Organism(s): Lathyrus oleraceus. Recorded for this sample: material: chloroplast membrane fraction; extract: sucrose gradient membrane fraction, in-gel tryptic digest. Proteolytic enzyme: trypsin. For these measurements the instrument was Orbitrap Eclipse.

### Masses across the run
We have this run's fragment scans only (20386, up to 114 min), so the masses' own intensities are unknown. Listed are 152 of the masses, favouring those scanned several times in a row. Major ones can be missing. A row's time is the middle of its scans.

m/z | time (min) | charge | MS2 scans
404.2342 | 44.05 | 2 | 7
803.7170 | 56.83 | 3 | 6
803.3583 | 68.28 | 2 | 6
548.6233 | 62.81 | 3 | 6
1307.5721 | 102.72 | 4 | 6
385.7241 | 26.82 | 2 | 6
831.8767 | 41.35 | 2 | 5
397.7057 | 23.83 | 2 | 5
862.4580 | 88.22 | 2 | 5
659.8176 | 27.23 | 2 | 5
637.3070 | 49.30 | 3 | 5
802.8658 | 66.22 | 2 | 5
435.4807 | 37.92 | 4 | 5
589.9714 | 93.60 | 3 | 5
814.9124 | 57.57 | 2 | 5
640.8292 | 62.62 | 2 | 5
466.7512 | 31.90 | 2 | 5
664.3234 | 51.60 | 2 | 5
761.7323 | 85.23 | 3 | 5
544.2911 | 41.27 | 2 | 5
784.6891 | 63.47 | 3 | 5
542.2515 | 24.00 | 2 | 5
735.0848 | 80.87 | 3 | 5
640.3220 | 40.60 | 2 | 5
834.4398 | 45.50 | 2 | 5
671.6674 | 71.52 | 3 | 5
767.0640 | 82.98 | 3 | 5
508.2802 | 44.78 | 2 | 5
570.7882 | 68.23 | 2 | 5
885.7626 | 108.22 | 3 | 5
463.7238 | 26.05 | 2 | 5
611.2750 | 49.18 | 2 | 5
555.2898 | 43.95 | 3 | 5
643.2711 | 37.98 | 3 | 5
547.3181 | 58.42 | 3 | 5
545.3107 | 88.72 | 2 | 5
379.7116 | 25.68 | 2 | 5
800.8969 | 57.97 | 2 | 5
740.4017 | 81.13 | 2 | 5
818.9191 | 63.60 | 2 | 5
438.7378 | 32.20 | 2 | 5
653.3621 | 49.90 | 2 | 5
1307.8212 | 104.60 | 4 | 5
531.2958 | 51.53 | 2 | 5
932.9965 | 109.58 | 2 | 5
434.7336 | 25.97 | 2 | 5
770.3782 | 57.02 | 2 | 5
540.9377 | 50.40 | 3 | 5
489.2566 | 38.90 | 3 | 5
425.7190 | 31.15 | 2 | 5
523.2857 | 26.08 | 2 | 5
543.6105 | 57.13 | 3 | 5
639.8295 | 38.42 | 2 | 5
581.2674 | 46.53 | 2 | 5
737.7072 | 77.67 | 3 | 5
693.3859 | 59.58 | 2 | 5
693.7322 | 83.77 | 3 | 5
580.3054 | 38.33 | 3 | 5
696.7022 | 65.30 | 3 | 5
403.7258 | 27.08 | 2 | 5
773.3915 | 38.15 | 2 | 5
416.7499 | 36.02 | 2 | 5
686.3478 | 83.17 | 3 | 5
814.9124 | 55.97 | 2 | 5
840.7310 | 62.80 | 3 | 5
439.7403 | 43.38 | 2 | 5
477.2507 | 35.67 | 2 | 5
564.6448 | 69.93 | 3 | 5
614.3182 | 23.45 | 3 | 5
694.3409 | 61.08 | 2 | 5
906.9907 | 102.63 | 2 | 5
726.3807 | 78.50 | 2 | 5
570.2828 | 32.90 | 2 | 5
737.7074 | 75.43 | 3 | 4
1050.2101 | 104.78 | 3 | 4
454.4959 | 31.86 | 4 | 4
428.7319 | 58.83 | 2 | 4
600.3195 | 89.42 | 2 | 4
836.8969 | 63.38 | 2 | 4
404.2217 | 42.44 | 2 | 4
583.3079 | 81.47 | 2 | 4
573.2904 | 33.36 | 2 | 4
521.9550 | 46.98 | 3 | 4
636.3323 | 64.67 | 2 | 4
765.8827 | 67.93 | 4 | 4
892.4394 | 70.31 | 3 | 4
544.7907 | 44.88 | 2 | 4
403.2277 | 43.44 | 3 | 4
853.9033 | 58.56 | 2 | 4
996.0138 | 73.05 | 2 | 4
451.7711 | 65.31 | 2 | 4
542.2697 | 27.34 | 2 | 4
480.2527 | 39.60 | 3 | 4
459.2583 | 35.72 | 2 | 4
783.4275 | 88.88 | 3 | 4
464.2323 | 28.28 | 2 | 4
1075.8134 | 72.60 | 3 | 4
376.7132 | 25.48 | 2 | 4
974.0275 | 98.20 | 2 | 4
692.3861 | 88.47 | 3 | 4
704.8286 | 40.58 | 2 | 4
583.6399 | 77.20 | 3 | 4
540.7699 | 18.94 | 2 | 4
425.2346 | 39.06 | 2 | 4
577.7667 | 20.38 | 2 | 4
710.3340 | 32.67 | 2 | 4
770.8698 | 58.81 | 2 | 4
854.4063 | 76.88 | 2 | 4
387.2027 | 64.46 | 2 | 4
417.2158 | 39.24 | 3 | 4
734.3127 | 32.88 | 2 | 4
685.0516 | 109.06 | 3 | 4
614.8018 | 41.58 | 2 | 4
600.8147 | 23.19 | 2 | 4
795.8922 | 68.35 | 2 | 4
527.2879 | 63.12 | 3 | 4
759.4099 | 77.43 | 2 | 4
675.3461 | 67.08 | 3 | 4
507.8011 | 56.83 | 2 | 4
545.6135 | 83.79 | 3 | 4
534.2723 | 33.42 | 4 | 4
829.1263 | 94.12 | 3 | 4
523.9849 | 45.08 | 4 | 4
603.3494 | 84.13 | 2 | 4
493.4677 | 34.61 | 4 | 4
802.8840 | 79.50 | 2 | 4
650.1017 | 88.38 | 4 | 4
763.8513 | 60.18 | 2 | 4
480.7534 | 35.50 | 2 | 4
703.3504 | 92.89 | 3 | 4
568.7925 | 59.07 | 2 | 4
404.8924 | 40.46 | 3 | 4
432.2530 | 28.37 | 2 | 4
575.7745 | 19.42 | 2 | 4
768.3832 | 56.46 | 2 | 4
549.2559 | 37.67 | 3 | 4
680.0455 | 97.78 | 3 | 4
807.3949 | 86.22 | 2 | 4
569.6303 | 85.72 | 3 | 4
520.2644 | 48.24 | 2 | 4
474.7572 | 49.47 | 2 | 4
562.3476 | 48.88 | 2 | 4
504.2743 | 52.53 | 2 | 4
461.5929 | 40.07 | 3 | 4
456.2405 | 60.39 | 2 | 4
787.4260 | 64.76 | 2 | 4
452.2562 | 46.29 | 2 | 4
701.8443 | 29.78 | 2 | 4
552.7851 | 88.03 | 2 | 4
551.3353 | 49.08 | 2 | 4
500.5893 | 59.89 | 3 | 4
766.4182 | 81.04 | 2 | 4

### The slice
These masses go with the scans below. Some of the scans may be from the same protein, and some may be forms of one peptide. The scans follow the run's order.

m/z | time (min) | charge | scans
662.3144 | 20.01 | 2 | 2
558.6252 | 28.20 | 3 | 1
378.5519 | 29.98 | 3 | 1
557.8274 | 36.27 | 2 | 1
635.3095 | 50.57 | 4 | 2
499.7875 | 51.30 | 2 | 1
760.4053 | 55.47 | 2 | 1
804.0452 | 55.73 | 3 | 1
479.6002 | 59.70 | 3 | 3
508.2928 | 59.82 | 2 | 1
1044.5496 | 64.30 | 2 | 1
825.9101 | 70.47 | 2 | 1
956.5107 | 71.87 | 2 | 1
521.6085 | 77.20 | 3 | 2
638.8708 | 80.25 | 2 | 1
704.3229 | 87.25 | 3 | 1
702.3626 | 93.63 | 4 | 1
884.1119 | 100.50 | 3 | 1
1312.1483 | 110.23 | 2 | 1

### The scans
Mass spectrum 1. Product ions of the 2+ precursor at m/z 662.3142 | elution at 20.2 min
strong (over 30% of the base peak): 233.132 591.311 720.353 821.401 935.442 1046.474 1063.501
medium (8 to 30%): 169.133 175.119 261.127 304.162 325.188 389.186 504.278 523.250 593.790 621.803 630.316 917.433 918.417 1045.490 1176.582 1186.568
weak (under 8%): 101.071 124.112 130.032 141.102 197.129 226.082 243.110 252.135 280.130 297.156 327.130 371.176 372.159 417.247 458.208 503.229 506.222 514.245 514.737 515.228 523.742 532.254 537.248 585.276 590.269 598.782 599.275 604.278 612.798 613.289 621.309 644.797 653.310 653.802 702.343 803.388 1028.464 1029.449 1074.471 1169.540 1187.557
Peptide: M[Oxidation]LQNTESSIER
P(correct): 0.99
Not ruled out: none close
Fragment annotation: y1 at 175.12, y2 at 304.16, y3 at 417.25, y4 at 504.28, y5 at 591.31, y6 at 720.35, y7 at 821.40, y8 at 935.44, y9 at 1063.50, y9++ at 532.25, y10 at 1176.58, b2 at 261.13, b3 at 389.19, b4 at 503.23, b5 at 604.28, y6-H2O at 702.34, y7-H2O at 803.39, y8-H2O at 917.43, y8-NH3 at 918.42, y9-H2O at 1045.49, y9-NH3 at 1046.47, y9-H2O++ at 523.25, y9-NH3++ at 523.74, b2-CH4SO at 197.13, b3-CH4SO at 325.19, b3-H2O at 371.18, b3-NH3 at 372.16, a2 at 233.13, parent-CH4SO++ at 630.32, parent-H2O++ at 653.31, parent-NH3++ at 653.80, internal QN at 243.11, Q immonium at 101.07

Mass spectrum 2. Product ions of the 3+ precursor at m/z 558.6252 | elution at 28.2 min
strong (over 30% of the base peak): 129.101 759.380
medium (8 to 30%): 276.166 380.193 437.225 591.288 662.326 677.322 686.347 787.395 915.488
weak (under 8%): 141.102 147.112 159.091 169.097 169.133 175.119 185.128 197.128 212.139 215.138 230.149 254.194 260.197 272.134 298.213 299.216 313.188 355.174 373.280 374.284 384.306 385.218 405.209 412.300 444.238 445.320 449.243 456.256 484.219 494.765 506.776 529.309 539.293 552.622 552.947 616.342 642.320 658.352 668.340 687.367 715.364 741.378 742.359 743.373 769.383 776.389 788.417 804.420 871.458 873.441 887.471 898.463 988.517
Peptide: RDIATETKPAWETR
P(correct): 0.99
Not ruled out: none close
Fragment annotation: y1 at 175.12, y2 at 276.17, y3 at 405.21, y4 at 591.29, y5 at 662.33, y6 at 759.38, y6++ at 380.19, y7 at 887.47, y7++ at 444.24, y8 at 988.52, y8++ at 494.77, b2 at 272.13, b3 at 385.22, b4 at 456.26, b6 at 686.35, b7 at 787.40, b8 at 915.49, b9++ at 506.78, b5-H2O at 539.29, b6-H2O at 668.34, b7-H2O at 769.38, b8-NH3 at 898.46, b8-H2O++ at 449.24, a6 at 658.35, parent-H2O+++ at 552.62, parent-NH3+++ at 552.95, internal PA-CO at 141.10, internal PA at 169.10, internal IA at 185.13, internal TK-H2O at 212.14, internal TK at 230.15, internal PAW at 355.17, internal PAWE at 484.22, W immonium at 159.09

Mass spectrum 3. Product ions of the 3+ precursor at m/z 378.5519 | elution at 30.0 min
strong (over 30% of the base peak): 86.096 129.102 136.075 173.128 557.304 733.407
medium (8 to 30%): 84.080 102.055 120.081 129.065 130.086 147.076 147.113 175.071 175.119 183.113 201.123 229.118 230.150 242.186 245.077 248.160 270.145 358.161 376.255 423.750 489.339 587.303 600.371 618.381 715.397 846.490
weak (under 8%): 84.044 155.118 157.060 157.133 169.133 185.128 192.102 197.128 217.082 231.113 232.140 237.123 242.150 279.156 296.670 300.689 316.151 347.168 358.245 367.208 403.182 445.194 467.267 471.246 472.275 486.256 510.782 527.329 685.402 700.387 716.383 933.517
Peptide: ISSLDELKTK
P(correct): 0.99
Not ruled out: none close
Fragment annotation: y1 at 147.11, y2 at 248.16, y3 at 376.26, y4 at 489.34, y5 at 618.38, y6 at 733.41, y6++ at 367.21, y7 at 846.49, y7++ at 423.75, y8 at 933.52, y8++ at 467.27, y9++ at 510.78, b2 at 201.12, y1-H2O at 129.10, y1-NH3 at 130.09, y2-H2O at 230.15, y3-H2O at 358.25, y5-H2O at 600.37, y5-H2O++ at 300.69, y6-H2O at 715.40, y6-NH3 at 716.38, b2-H2O at 183.11, b3-H2O at 270.15, a2 at 173.13, internal SS-CO at 147.08, internal SS-H2O at 157.06, internal SS at 175.07, internal DE-CO at 217.08, internal LD at 229.12, internal LK at 242.19, internal DE at 245.08, internal SLD at 316.15, internal LDE at 358.16, internal SSLD at 403.18, internal SLDE at 445.19, internal LDEL at 471.25, internal ELKT at 472.28, internal DELK at 486.26, E-H2O immonium at 84.04, K-NH3 immonium at 84.08, L/I immonium at 86.10, E immonium at 102.06

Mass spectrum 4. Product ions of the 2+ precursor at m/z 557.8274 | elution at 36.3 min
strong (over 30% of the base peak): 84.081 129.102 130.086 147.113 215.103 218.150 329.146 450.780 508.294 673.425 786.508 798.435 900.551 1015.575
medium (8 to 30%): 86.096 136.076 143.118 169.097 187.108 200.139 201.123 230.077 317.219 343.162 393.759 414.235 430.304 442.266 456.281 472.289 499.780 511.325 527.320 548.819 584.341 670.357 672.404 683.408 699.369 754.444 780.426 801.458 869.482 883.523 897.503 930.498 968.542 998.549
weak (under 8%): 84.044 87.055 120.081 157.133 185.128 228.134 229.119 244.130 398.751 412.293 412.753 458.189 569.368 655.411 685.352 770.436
Peptide: VDNLDKLVAK
P(correct): 0.99
Not ruled out: none close
Fragment annotation: y1 at 147.11, y2 at 218.15, y3 at 317.22, y4 at 430.30, y6 at 673.43, y7 at 786.51, y7++ at 393.76, y8 at 900.55, y8++ at 450.78, y9 at 1015.58, y9++ at 508.29, b2 at 215.10, b3 at 329.15, b6 at 685.35, b7 at 798.44, b8 at 897.50, b9 at 968.54, y1-H2O at 129.10, y1-NH3 at 130.09, y2-H2O at 200.14, y2-NH3 at 201.12, y4-H2O at 412.29, y6-H2O at 655.41, y8-NH3 at 883.52, y8-NH3++ at 442.27, y9-NH3 at 998.55, y9-NH3++ at 499.78, b7-H2O at 780.43, a2 at 187.11, a7 at 770.44, parent-H2O++ at 548.82, internal NL at 228.13, internal LD at 229.12, internal DN at 230.08, internal DK at 244.13, internal DNL at 343.16, internal DKLV at 456.28, internal DNLD at 458.19, K-NH3 immonium at 84.08, L/I immonium at 86.10, N immonium at 87.06

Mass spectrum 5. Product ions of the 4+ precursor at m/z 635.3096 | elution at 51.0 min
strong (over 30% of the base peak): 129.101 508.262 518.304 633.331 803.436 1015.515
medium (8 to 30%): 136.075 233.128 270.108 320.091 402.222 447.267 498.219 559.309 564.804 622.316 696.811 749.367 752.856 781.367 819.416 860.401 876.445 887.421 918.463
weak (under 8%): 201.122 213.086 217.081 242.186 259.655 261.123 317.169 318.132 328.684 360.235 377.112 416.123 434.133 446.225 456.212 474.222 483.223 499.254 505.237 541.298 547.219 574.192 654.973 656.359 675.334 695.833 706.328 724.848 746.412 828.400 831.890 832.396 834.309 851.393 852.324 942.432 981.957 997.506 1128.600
Peptide: IKTDTPYGTGGGM[Oxidation]DLPN[Deamidated]GLDASGRK
P(correct): 0.99
Not ruled out: none close
Fragment annotation: y3 at 360.24, y4 at 447.27, y5 at 518.30, y5++ at 259.66, y6 at 633.33, y6++ at 317.17, y7 at 746.41, y8 at 803.44, y8++ at 402.22, y9 at 918.46, y10 at 1015.52, y10++ at 508.26, y11 at 1128.60, y11++ at 564.80, y12++ at 622.32, y13++ at 695.83, y15++ at 752.86, y16++ at 781.37, y17++ at 831.89, y18++ at 860.40, b2 at 242.19, b5 at 559.31, b6 at 656.36, b6++ at 328.68, b7 at 819.42, b8 at 876.45, y1-H2O at 129.10, y10-H2O at 997.51, y10-H2O++ at 499.25, y16-CH4SO++ at 749.37, y18-CH4SO++ at 828.40, y18-H2O++ at 851.39, b5-H2O at 541.30, b14-H2O++ at 696.81, internal PN[Deamidated] at 213.09, internal TD at 217.08, internal PY-CO at 233.13, internal PY at 261.12, internal PN[Deamidated]G at 270.11, internal TDT at 318.13, internal GM[Oxidation]D at 320.09, internal GGM[Oxidation]D at 377.11, internal KTDT at 446.23, internal PN[Deamidated]GLD at 498.22, Y immonium at 136.08, y17++ 13C at 832.40

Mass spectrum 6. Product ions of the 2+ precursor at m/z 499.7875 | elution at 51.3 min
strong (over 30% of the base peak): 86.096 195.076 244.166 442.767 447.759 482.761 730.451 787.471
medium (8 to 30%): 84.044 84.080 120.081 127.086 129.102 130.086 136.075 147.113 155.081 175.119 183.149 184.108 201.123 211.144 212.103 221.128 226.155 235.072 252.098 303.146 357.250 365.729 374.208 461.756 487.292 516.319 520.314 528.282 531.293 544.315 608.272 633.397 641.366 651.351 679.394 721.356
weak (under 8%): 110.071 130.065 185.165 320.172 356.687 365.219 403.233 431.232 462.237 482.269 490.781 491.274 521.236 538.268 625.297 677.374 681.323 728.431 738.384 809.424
Peptide: NPGPLYLPK
P(correct): 0.99
Not ruled out: none close
Fragment annotation: y1 at 147.11, y2 at 244.17, y3 at 357.25, y4 at 520.31, y5 at 633.40, y6 at 730.45, y6++ at 365.73, y7 at 787.47, y8++ at 442.77, b2 at 212.10, y1-H2O at 129.10, y1-NH3 at 130.09, y2-H2O at 226.16, b2-NH3 at 195.08, b3-NH3 at 252.10, b5-NH3 at 462.24, b6-NH3 at 625.30, b7-NH3 at 738.38, a2 at 184.11, parent-H2O++ at 490.78, parent-NH3++ at 491.27, internal PG-CO at 127.09, internal PG at 155.08, internal PL-CO at 183.15, internal PL at 211.14, internal PGPL at 365.22, internal PLY at 374.21, internal GPLY at 431.23, internal PLYL at 487.29, internal PGPLY at 528.28, internal PGPLYL at 641.37, K-NH3 immonium at 84.08, L/I immonium at 86.10, Y immonium at 136.08

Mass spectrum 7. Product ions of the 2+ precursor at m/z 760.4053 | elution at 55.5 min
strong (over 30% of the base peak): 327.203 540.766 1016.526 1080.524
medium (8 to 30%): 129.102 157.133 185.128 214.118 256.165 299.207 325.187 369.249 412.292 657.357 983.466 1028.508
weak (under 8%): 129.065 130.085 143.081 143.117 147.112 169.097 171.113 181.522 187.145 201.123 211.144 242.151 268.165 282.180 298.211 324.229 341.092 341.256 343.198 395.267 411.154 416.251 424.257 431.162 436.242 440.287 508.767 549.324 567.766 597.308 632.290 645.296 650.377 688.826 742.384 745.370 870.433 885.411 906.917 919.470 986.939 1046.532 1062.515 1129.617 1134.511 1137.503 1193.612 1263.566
Peptide: IAAALPGM[Oxidation]ETLSTTK
P(correct): 0.99
Not ruled out: none close
Fragment annotation: y1 at 147.11, y4 at 436.24, y5 at 549.32, y6 at 650.38, y9 at 983.47, y10 at 1080.52, y10++ at 540.77, y11 at 1193.61, y11++ at 597.31, b2 at 185.13, b3 at 256.17, b4 at 327.20, b5 at 440.29, b9 at 870.43, y1-H2O at 129.10, y1-NH3 at 130.09, y9-CH4SO at 919.47, y10-CH4SO at 1016.53, y10-H2O at 1062.52, y10-CH4SO++ at 508.77, y11-CH4SO at 1129.62, a2 at 157.13, a4 at 299.21, a5 at 412.29, internal AA at 143.08, internal LS at 201.12, internal LP at 211.14, internal AAA at 214.12, internal LPG at 268.17, internal ALP at 282.18, internal PGM[Oxidation]E at 431.16, internal PGM[Oxidation]ETL at 645.30

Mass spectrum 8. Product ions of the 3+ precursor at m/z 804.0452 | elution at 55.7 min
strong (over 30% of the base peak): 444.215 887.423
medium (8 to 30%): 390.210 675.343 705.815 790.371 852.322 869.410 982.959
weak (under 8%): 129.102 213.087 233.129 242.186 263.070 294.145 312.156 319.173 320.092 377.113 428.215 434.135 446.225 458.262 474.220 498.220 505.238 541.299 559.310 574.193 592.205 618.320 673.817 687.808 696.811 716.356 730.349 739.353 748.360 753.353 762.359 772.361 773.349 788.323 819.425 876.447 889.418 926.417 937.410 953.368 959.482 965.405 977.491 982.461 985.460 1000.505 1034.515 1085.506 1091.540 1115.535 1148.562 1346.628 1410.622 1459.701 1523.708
Relative to scan 5, this peptide measures about 128.10 Da lighter. Recurring here: scan 5's b2, b5, b7 and b8. Shifted by that mass: scan 5's y4 to 319.17 (y3 here), y5 to 390.21 (y4 here), y6 to 505.24 (y5 here), y7 to 618.32 (y6 here), y8 to 675.34 (y7 here).
Peptide: IKTDTPYGTGGGM[Oxidation]DLPN[Deamidated]GLDASGR
P(correct): 0.99
Not ruled out: none close
Fragment annotation: y3 at 319.17, y4 at 390.21, y5 at 505.24, y6 at 618.32, y7 at 675.34, y8 at 790.37, y9 at 887.42, y9++ at 444.22, y10 at 1000.51, y11 at 1115.54, y19++ at 926.42, b2 at 242.19, b4 at 458.26, b5 at 559.31, b7 at 819.43, b8 at 876.45, b9 at 977.49, b10 at 1034.52, b11 at 1091.54, b12 at 1148.56, b14 at 1410.62, b14++ at 705.82, b15 at 1523.71, b15++ at 762.36, y8-H2O at 772.36, y8-NH3 at 773.35, y9-H2O at 869.41, b5-H2O at 541.30, b9-H2O at 959.48, b14-CH4SO at 1346.63, b14-H2O++ at 696.81, b15-CH4SO at 1459.70, b15-H2O++ at 753.35, internal PN[Deamidated] at 213.09, internal M[Oxidation]D at 263.07, internal GM[Oxidation]D at 320.09, internal GGM[Oxidation]D at 377.11, internal KTDT at 446.23, internal PN[Deamidated]GLD at 498.22

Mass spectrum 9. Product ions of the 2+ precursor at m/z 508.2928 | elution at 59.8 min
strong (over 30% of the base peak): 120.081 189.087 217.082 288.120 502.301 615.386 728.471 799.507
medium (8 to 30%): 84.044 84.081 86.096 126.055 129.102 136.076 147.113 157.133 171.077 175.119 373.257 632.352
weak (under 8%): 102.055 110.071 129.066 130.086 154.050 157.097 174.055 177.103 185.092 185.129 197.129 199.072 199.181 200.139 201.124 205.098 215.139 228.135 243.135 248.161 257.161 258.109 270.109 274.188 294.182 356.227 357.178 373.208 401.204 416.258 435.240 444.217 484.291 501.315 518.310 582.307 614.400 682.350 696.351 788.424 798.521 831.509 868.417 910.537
Peptide: SEALLQ[Deamidated]VVR
P(correct): 0.99
Not ruled out: none close
Fragment annotation: y1 at 175.12, y2 at 274.19, y3 at 373.26, y4 at 502.30, y5 at 615.39, y6 at 728.47, y7 at 799.51, b2 at 217.08, b3 at 288.12, b4 at 401.20, y2-NH3 at 257.16, y3-NH3 at 356.23, y4-H2O at 484.29, y8-H2O at 910.54, b2-H2O at 199.07, b3-H2O at 270.11, a2 at 189.09, a4 at 373.21, internal AL-CO at 157.13, internal AL at 185.13, internal LQ[Deamidated]-CO at 215.14, internal LQ[Deamidated] at 243.14, E-H2O immonium at 84.04, L/I immonium at 86.10, E immonium at 102.06

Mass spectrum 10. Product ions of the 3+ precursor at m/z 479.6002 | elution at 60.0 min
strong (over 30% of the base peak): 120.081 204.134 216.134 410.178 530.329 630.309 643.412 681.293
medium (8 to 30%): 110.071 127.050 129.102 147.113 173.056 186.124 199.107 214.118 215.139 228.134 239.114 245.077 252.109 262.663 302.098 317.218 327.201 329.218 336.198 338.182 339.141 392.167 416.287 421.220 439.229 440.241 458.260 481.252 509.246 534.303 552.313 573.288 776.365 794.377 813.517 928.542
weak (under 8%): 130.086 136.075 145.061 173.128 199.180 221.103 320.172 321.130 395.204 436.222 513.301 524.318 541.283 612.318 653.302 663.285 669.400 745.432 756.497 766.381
Peptide: unidentified

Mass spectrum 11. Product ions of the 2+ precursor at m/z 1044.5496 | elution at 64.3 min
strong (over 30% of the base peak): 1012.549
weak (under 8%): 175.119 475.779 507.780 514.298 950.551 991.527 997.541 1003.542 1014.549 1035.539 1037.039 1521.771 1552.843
Peptide: VVSISPFQSEGPRPVM[Oxidation]VSR
P(correct): 0.60
Not ruled out: anything else - 0.40
Fragment annotation: y1 at 175.12, y9 at 1014.55, y9++ at 507.78, y9-CH4SO at 950.55, y9-NH3 at 997.54, y9-CH4SO++ at 475.78, parent-CH4SO++ at 1012.55, parent-H2O++ at 1035.54

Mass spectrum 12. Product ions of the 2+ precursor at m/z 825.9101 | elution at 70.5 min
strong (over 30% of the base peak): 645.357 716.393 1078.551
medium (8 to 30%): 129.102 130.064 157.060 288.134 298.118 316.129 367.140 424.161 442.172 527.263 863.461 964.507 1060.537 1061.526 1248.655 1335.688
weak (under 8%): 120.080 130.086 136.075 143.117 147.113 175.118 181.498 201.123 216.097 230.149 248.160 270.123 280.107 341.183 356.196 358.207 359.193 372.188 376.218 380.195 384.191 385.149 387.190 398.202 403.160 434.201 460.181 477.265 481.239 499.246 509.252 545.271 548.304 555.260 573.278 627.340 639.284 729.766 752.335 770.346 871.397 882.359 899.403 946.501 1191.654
Peptide: EWSGINTFAPATQTK
P(correct): 0.99
Not ruled out: none close
Fragment annotation: y1 at 147.11, y2 at 248.16, y3 at 376.22, y4 at 477.27, y5 at 548.30, y6 at 645.36, y7 at 716.39, y8 at 863.46, y9 at 964.51, y10 at 1078.55, y12 at 1248.66, y13 at 1335.69, b2 at 316.13, b3 at 403.16, b4 at 460.18, y1-H2O at 129.10, y1-NH3 at 130.09, y2-H2O at 230.15, y3-H2O at 358.21, y3-NH3 at 359.19, y6-H2O at 627.34, y9-H2O at 946.50, y10-H2O at 1060.54, y10-NH3 at 1061.53, b2-H2O at 298.12, b3-H2O at 385.15, b4-H2O at 442.17, b5-H2O at 555.26, b7-H2O at 770.35, a2 at 288.13, internal NT at 216.10, internal APAT at 341.18, internal SGIN at 372.19, internal PATQ at 398.20, internal NTFA at 434.20, F immonium at 120.08

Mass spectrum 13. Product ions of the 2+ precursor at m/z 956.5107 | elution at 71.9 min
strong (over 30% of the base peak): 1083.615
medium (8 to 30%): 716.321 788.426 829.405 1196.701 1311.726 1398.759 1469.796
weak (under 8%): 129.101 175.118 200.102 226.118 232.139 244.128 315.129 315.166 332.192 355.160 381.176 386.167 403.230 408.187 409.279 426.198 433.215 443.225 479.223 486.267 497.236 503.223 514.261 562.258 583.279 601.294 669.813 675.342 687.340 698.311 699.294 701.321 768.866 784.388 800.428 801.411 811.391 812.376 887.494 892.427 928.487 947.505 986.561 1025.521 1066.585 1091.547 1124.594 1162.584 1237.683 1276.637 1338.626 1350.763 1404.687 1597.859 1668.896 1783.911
Peptide: KDAQASDIPVVLIENSGR
P(correct): 0.99
Not ruled out: none close
Fragment annotation: y1 at 175.12, y2 at 232.14, y4 at 433.22, y5 at 562.26, y6 at 675.34, y7 at 788.43, y8 at 887.49, y9 at 986.56, y10 at 1083.62, y11 at 1196.70, y12 at 1311.73, y13 at 1398.76, y14 at 1469.80, y15 at 1597.86, y16 at 1668.90, y17 at 1783.91, b2 at 244.13, b3 at 315.17, b4 at 443.23, b5 at 514.26, b6 at 601.29, b7 at 716.32, b8 at 829.41, b10 at 1025.52, b11 at 1124.59, b12 at 1237.68, b13 at 1350.76, y10-NH3 at 1066.59, b2-H2O at 226.12, b4-NH3 at 426.20, b5-NH3 at 497.24, b6-H2O at 583.28, b7-H2O at 698.31, b7-NH3 at 699.29, b8-H2O at 811.39, b8-NH3 at 812.38, a5 at 486.27, a8 at 801.41, parent-H2O++ at 947.51, internal AQ at 200.10, internal DAQ at 315.13, internal DAQA at 386.17, internal IPVV at 409.28

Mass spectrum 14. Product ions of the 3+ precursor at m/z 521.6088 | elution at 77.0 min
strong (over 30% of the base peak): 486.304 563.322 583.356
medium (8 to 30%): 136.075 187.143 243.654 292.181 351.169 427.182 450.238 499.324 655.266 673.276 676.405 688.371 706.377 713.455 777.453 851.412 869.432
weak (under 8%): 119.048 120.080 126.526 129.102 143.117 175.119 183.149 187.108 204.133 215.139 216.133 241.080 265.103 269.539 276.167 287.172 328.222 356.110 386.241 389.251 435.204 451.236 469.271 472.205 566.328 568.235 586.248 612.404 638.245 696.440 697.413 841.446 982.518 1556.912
Peptide: QEDVNSLTILVM[Oxidation]GK
P(correct): 0.99
Not ruled out: none close
Fragment annotation: y2 at 204.13, y3 at 351.17, y4 at 450.24, y5 at 563.32, y6 at 676.41, y7 at 777.45, b4 at 472.21, b5 at 586.25, b6 at 673.28, y1-H2O at 129.10, y2-NH3 at 187.11, y3-CH4SO at 287.17, y4-CH4SO at 386.24, y5-CH4SO at 499.32, y6-CH4SO at 612.40, y7-CH4SO at 713.46, b2-NH3 at 241.08, b3-NH3 at 356.11, b5-H2O at 568.24, b6-H2O at 655.27, internal LTI at 328.22
Probable second peptide in the scan: KFETLSYLPPLTR, charge 3, m/z 522.30; its peaks: y1 at 175.12, y2 at 276.17, y3 at 389.25, y4 at 486.30, y5 at 583.36, y6 at 696.44, b6 at 706.38, b8 at 982.52

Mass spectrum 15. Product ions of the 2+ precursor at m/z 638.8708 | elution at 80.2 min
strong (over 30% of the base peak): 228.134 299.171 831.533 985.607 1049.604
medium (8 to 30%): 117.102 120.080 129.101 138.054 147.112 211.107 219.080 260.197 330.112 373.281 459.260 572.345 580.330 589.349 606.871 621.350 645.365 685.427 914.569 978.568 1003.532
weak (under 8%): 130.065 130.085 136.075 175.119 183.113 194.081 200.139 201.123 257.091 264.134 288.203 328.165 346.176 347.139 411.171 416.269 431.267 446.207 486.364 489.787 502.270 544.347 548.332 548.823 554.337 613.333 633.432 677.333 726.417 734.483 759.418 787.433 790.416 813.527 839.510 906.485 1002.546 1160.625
Peptide: VQAM[Oxidation]PTFLLLK
P(correct): 0.50
Not ruled out: VQAM[Oxidation]PTFILIK - 0.50
The sequence fits with Ile and with Leu.
Fragment annotation (best match): y1 at 147.11, y2 at 260.20, y3 at 373.28, y4 at 486.36, y5 at 633.43, y6 at 734.48, y7 at 831.53, y7++ at 416.27, y8 at 978.57, y8++ at 489.79, y9 at 1049.60, b2 at 228.13, b3 at 299.17, b4 at 446.21, y1-H2O at 129.10, y1-NH3 at 130.09, y7-H2O at 813.53, y8-CH4SO at 914.57, y9-CH4SO at 985.61, y10-H2O++ at 580.33, b2-NH3 at 211.11, a2 at 200.14, parent-CH4SO++ at 606.87, internal AM[Oxidation] at 219.08, internal PTF-H2O at 328.17, internal PTF at 346.18, internal QAM[Oxidation] at 347.14, internal PTFL at 459.26, internal PTFLL at 572.35, internal PTFLLL at 685.43, F immonium at 120.08

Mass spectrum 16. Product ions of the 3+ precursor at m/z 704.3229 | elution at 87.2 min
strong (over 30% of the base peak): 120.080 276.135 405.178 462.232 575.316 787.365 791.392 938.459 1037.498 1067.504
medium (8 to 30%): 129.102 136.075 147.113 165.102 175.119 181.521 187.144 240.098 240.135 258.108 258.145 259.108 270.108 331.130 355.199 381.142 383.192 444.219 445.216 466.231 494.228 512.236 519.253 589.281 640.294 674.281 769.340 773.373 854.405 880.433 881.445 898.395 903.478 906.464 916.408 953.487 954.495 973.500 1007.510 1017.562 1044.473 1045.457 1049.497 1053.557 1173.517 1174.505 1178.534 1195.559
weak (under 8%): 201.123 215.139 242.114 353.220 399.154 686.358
Peptide: FQEPGDIEQEFSEIGTER
P(correct): 0.99
Not ruled out: none close
Fragment annotation: y1 at 175.12, y4 at 462.23, y5 at 575.32, y7 at 791.39, y8 at 938.46, y9 at 1067.50, y10 at 1195.56, b2 at 276.14, b3 at 405.18, b6 at 674.28, b7 at 787.37, b8 at 916.41, b9 at 1044.47, b10 at 1173.52, y4-H2O at 444.22, y9-H2O at 1049.50, y10-NH3 at 1178.53, y10-H2O++ at 589.28, b2-NH3 at 259.11, b8-H2O at 898.40, internal QE-H2O at 240.10, internal QE at 258.11, internal PGD at 270.11, internal PGDI at 383.19, internal EPGD at 399.15, internal PGDIE at 512.24, internal PGDIEQ at 640.29, F immonium at 120.08

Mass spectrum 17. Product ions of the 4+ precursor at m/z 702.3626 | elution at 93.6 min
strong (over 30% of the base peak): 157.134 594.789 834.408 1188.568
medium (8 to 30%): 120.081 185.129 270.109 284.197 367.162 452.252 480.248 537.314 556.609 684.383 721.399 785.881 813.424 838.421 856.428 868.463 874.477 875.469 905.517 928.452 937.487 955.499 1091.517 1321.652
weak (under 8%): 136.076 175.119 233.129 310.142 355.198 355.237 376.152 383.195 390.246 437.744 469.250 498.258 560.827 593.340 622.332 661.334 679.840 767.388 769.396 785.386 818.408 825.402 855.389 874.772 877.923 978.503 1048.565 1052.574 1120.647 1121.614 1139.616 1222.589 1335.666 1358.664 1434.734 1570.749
Peptide: AIVALTHAQFSPPDGLPYDEFFSKR
P(correct): 0.99
Not ruled out: none close
Fragment annotation: y1 at 175.12, y3 at 390.25, y4 at 537.31, y5 at 684.38, y6 at 813.42, y7 at 928.45, y8 at 1091.52, y9 at 1188.57, y9++ at 594.79, y11 at 1358.66, y11++ at 679.84, y13 at 1570.75, y13++ at 785.88, y14++ at 834.41, y14+++ at 556.61, y15++ at 877.92, y23+++ at 874.77, b2 at 185.13, b3 at 284.20, b4 at 355.24, b9 at 905.52, b11 at 1139.62, y14-H2O++ at 825.40, b11-H2O at 1121.61, a2 at 157.13, internal PDG at 270.11, internal PPD at 310.14, internal PPDG at 367.16, internal PYD at 376.15, internal PDGL at 383.20, internal PPDGL at 480.25, F immonium at 120.08, Y immonium at 136.08

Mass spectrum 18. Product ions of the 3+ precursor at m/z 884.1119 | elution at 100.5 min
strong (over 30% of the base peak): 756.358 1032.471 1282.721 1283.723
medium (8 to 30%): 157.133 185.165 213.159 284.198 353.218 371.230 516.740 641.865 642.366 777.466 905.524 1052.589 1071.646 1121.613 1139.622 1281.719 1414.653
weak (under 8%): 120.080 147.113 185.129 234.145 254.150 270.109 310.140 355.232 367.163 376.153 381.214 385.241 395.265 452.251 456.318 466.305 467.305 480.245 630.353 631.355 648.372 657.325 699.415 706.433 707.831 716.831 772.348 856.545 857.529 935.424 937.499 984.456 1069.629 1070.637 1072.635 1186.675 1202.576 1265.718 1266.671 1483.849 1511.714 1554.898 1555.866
Compared with scan 17, this peptide measures about 156.11 Da lighter. The peaks in common include scan 17's b2, b3, b4, b9 and b11. Moved by the same mass: that scan's y3 to 234.15 (y2 here), y4 to 381.21 (y3 here), y6 to 657.33 (y5 here), y7 to 772.35 (y6 here), y8 to 935.42 (y7 here).
Peptide: AIVALTHAQFSPPDGLPYDEFFSK
P(correct): 0.99
Not ruled out: none close
Fragment annotation: y1 at 147.11, y2 at 234.15, y3 at 381.21, y5 at 657.33, y6 at 772.35, y7 at 935.42, y8 at 1032.47, y8++ at 516.74, y10 at 1202.58, y12 at 1414.65, y12++ at 707.83, y13 at 1511.71, y13++ at 756.36, b2 at 185.13, b3 at 284.20, b4 at 355.23, b7 at 706.43, b8 at 777.47, b9 at 905.52, b10 at 1052.59, b11 at 1139.62, b11-H2O at 1121.61, a2 at 157.13, internal IV-CO at 185.17, internal IV at 213.16, internal PDG at 270.11, internal PPD at 310.14, internal PPDG at 367.16, internal PYD at 376.15, internal PPDGL at 480.25, F immonium at 120.08

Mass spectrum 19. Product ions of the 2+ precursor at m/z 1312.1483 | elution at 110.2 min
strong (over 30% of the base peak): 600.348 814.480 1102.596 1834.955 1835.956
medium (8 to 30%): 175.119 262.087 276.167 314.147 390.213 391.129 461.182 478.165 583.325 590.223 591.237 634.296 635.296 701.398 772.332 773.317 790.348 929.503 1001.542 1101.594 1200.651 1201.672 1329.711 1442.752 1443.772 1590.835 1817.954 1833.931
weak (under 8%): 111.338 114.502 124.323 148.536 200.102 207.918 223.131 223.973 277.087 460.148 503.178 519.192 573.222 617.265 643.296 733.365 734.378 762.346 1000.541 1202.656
Peptide: AQNM[Oxidation]ESLPFFNQVTADLTPLNTR
P(correct): 0.99
Not ruled out: none close
Fragment annotation: y1 at 175.12, y2 at 276.17, y3 at 390.21, y5 at 600.35, y6 at 701.40, y7 at 814.48, y8 at 929.50, y9 at 1000.54, y10 at 1101.59, y11 at 1200.65, y13 at 1442.75, y16 at 1833.93, b2 at 200.10, b3 at 314.15, b4 at 461.18, b5 at 590.22, b7 at 790.35, y5-NH3 at 583.33, b7-H2O at 772.33, b7-NH3 at 773.32, a7 at 762.35, internal NM[Oxidation] at 262.09, internal M[Oxidation]E at 277.09, internal NM[Oxidation]E at 391.13, internal NM[Oxidation]ES at 478.17, internal PFFNQ at 634.30, internal PFFNQV at 733.37, y10 13C at 1102.60

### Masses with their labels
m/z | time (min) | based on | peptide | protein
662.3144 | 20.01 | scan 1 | M[Oxidation]LQNTESSIER | Structural constituent of ribosome (A0A9D4WYY3)
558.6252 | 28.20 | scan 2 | RDIATETKPAWETR | TOC34
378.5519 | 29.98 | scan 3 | ISSLDELKTK | Structural constituent of ribosome (A0A9D4WYY3)
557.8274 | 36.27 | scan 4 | VDNLDKLVAK | TOC34
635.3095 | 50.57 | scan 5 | IKTDTPYGTGGGM[Oxidation]DLPN[Deamidated]GLDASGRK | Photosystem II 10 kDa polypeptide, chloroplastic (A0A9D5BDU1)
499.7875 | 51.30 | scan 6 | NPGPLYLPK | soluble epoxide hydrolase (A0A9D4XA83)
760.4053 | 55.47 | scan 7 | IAAALPGM[Oxidation]ETLSTTK | Ras- protein RABH1b (A0A9D5ATB4)
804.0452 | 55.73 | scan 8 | IKTDTPYGTGGGM[Oxidation]DLPN[Deamidated]GLDASGR | Photosystem II 10 kDa polypeptide, chloroplastic (A0A9D5BDU1)
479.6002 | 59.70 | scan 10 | unknown | -
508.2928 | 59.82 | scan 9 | SEALLQ[Deamidated]VVR | TOC34
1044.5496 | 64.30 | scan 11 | VVSISPFQSEGPRPVM[Oxidation]VSR (uncertain) | TOC34, if the peptide is right
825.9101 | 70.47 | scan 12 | EWSGINTFAPATQTK | TOC34
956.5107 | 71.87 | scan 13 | KDAQASDIPVVLIENSGR | TOC34
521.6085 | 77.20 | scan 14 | QEDVNSLTILVM[Oxidation]GK | TOC34
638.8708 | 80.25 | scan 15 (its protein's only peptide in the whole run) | VQAM[Oxidation]PTFLLLK (I or L uncertain) | Thioredoxin domain-containing protein (A0A9D4YHF1) (rests on one peptide)
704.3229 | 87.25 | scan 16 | FQEPGDIEQEFSEIGTER | soluble epoxide hydrolase (A0A9D4XA83)
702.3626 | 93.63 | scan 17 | AIVALTHAQFSPPDGLPYDEFFSKR | TOC34
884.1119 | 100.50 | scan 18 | AIVALTHAQFSPPDGLPYDEFFSK | TOC34
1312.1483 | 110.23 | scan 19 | AQNM[Oxidation]ESLPFFNQVTADLTPLNTR | Plastid-lipid-associated protein 4 (A0A9D5BRU4)

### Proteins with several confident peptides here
- Scans 1 and 3: 2 peptides of Structural constituent of ribosome (KIW84_055865, A0A9D4WYY3). These scans cover residues 93-103 and 218-227 of its 279 residues.
- Scans 2, 4, 9, 12, 13, 14, 17 and 18: 8 peptides of Translocase of chloroplast 34 (TOC34, Q41009). These scans cover residues 10-24, 34-47, 134-143, 157-190, 197-214 and 291-304 of its 310 residues. Scan 11 may belong here too.
- Scans 5 and 8: 2 peptides of Photosystem II 10 kDa polypeptide, chloroplastic (KIW84_010153, A0A9D5BDU1). These scans cover residues 43-67 of its 210 residues.
- Scans 6 and 16: 2 peptides of soluble epoxide hydrolase (KIW84_040947, A0A9D4XA83). These scans cover residues 192-209 and 219-227 of its 355 residues.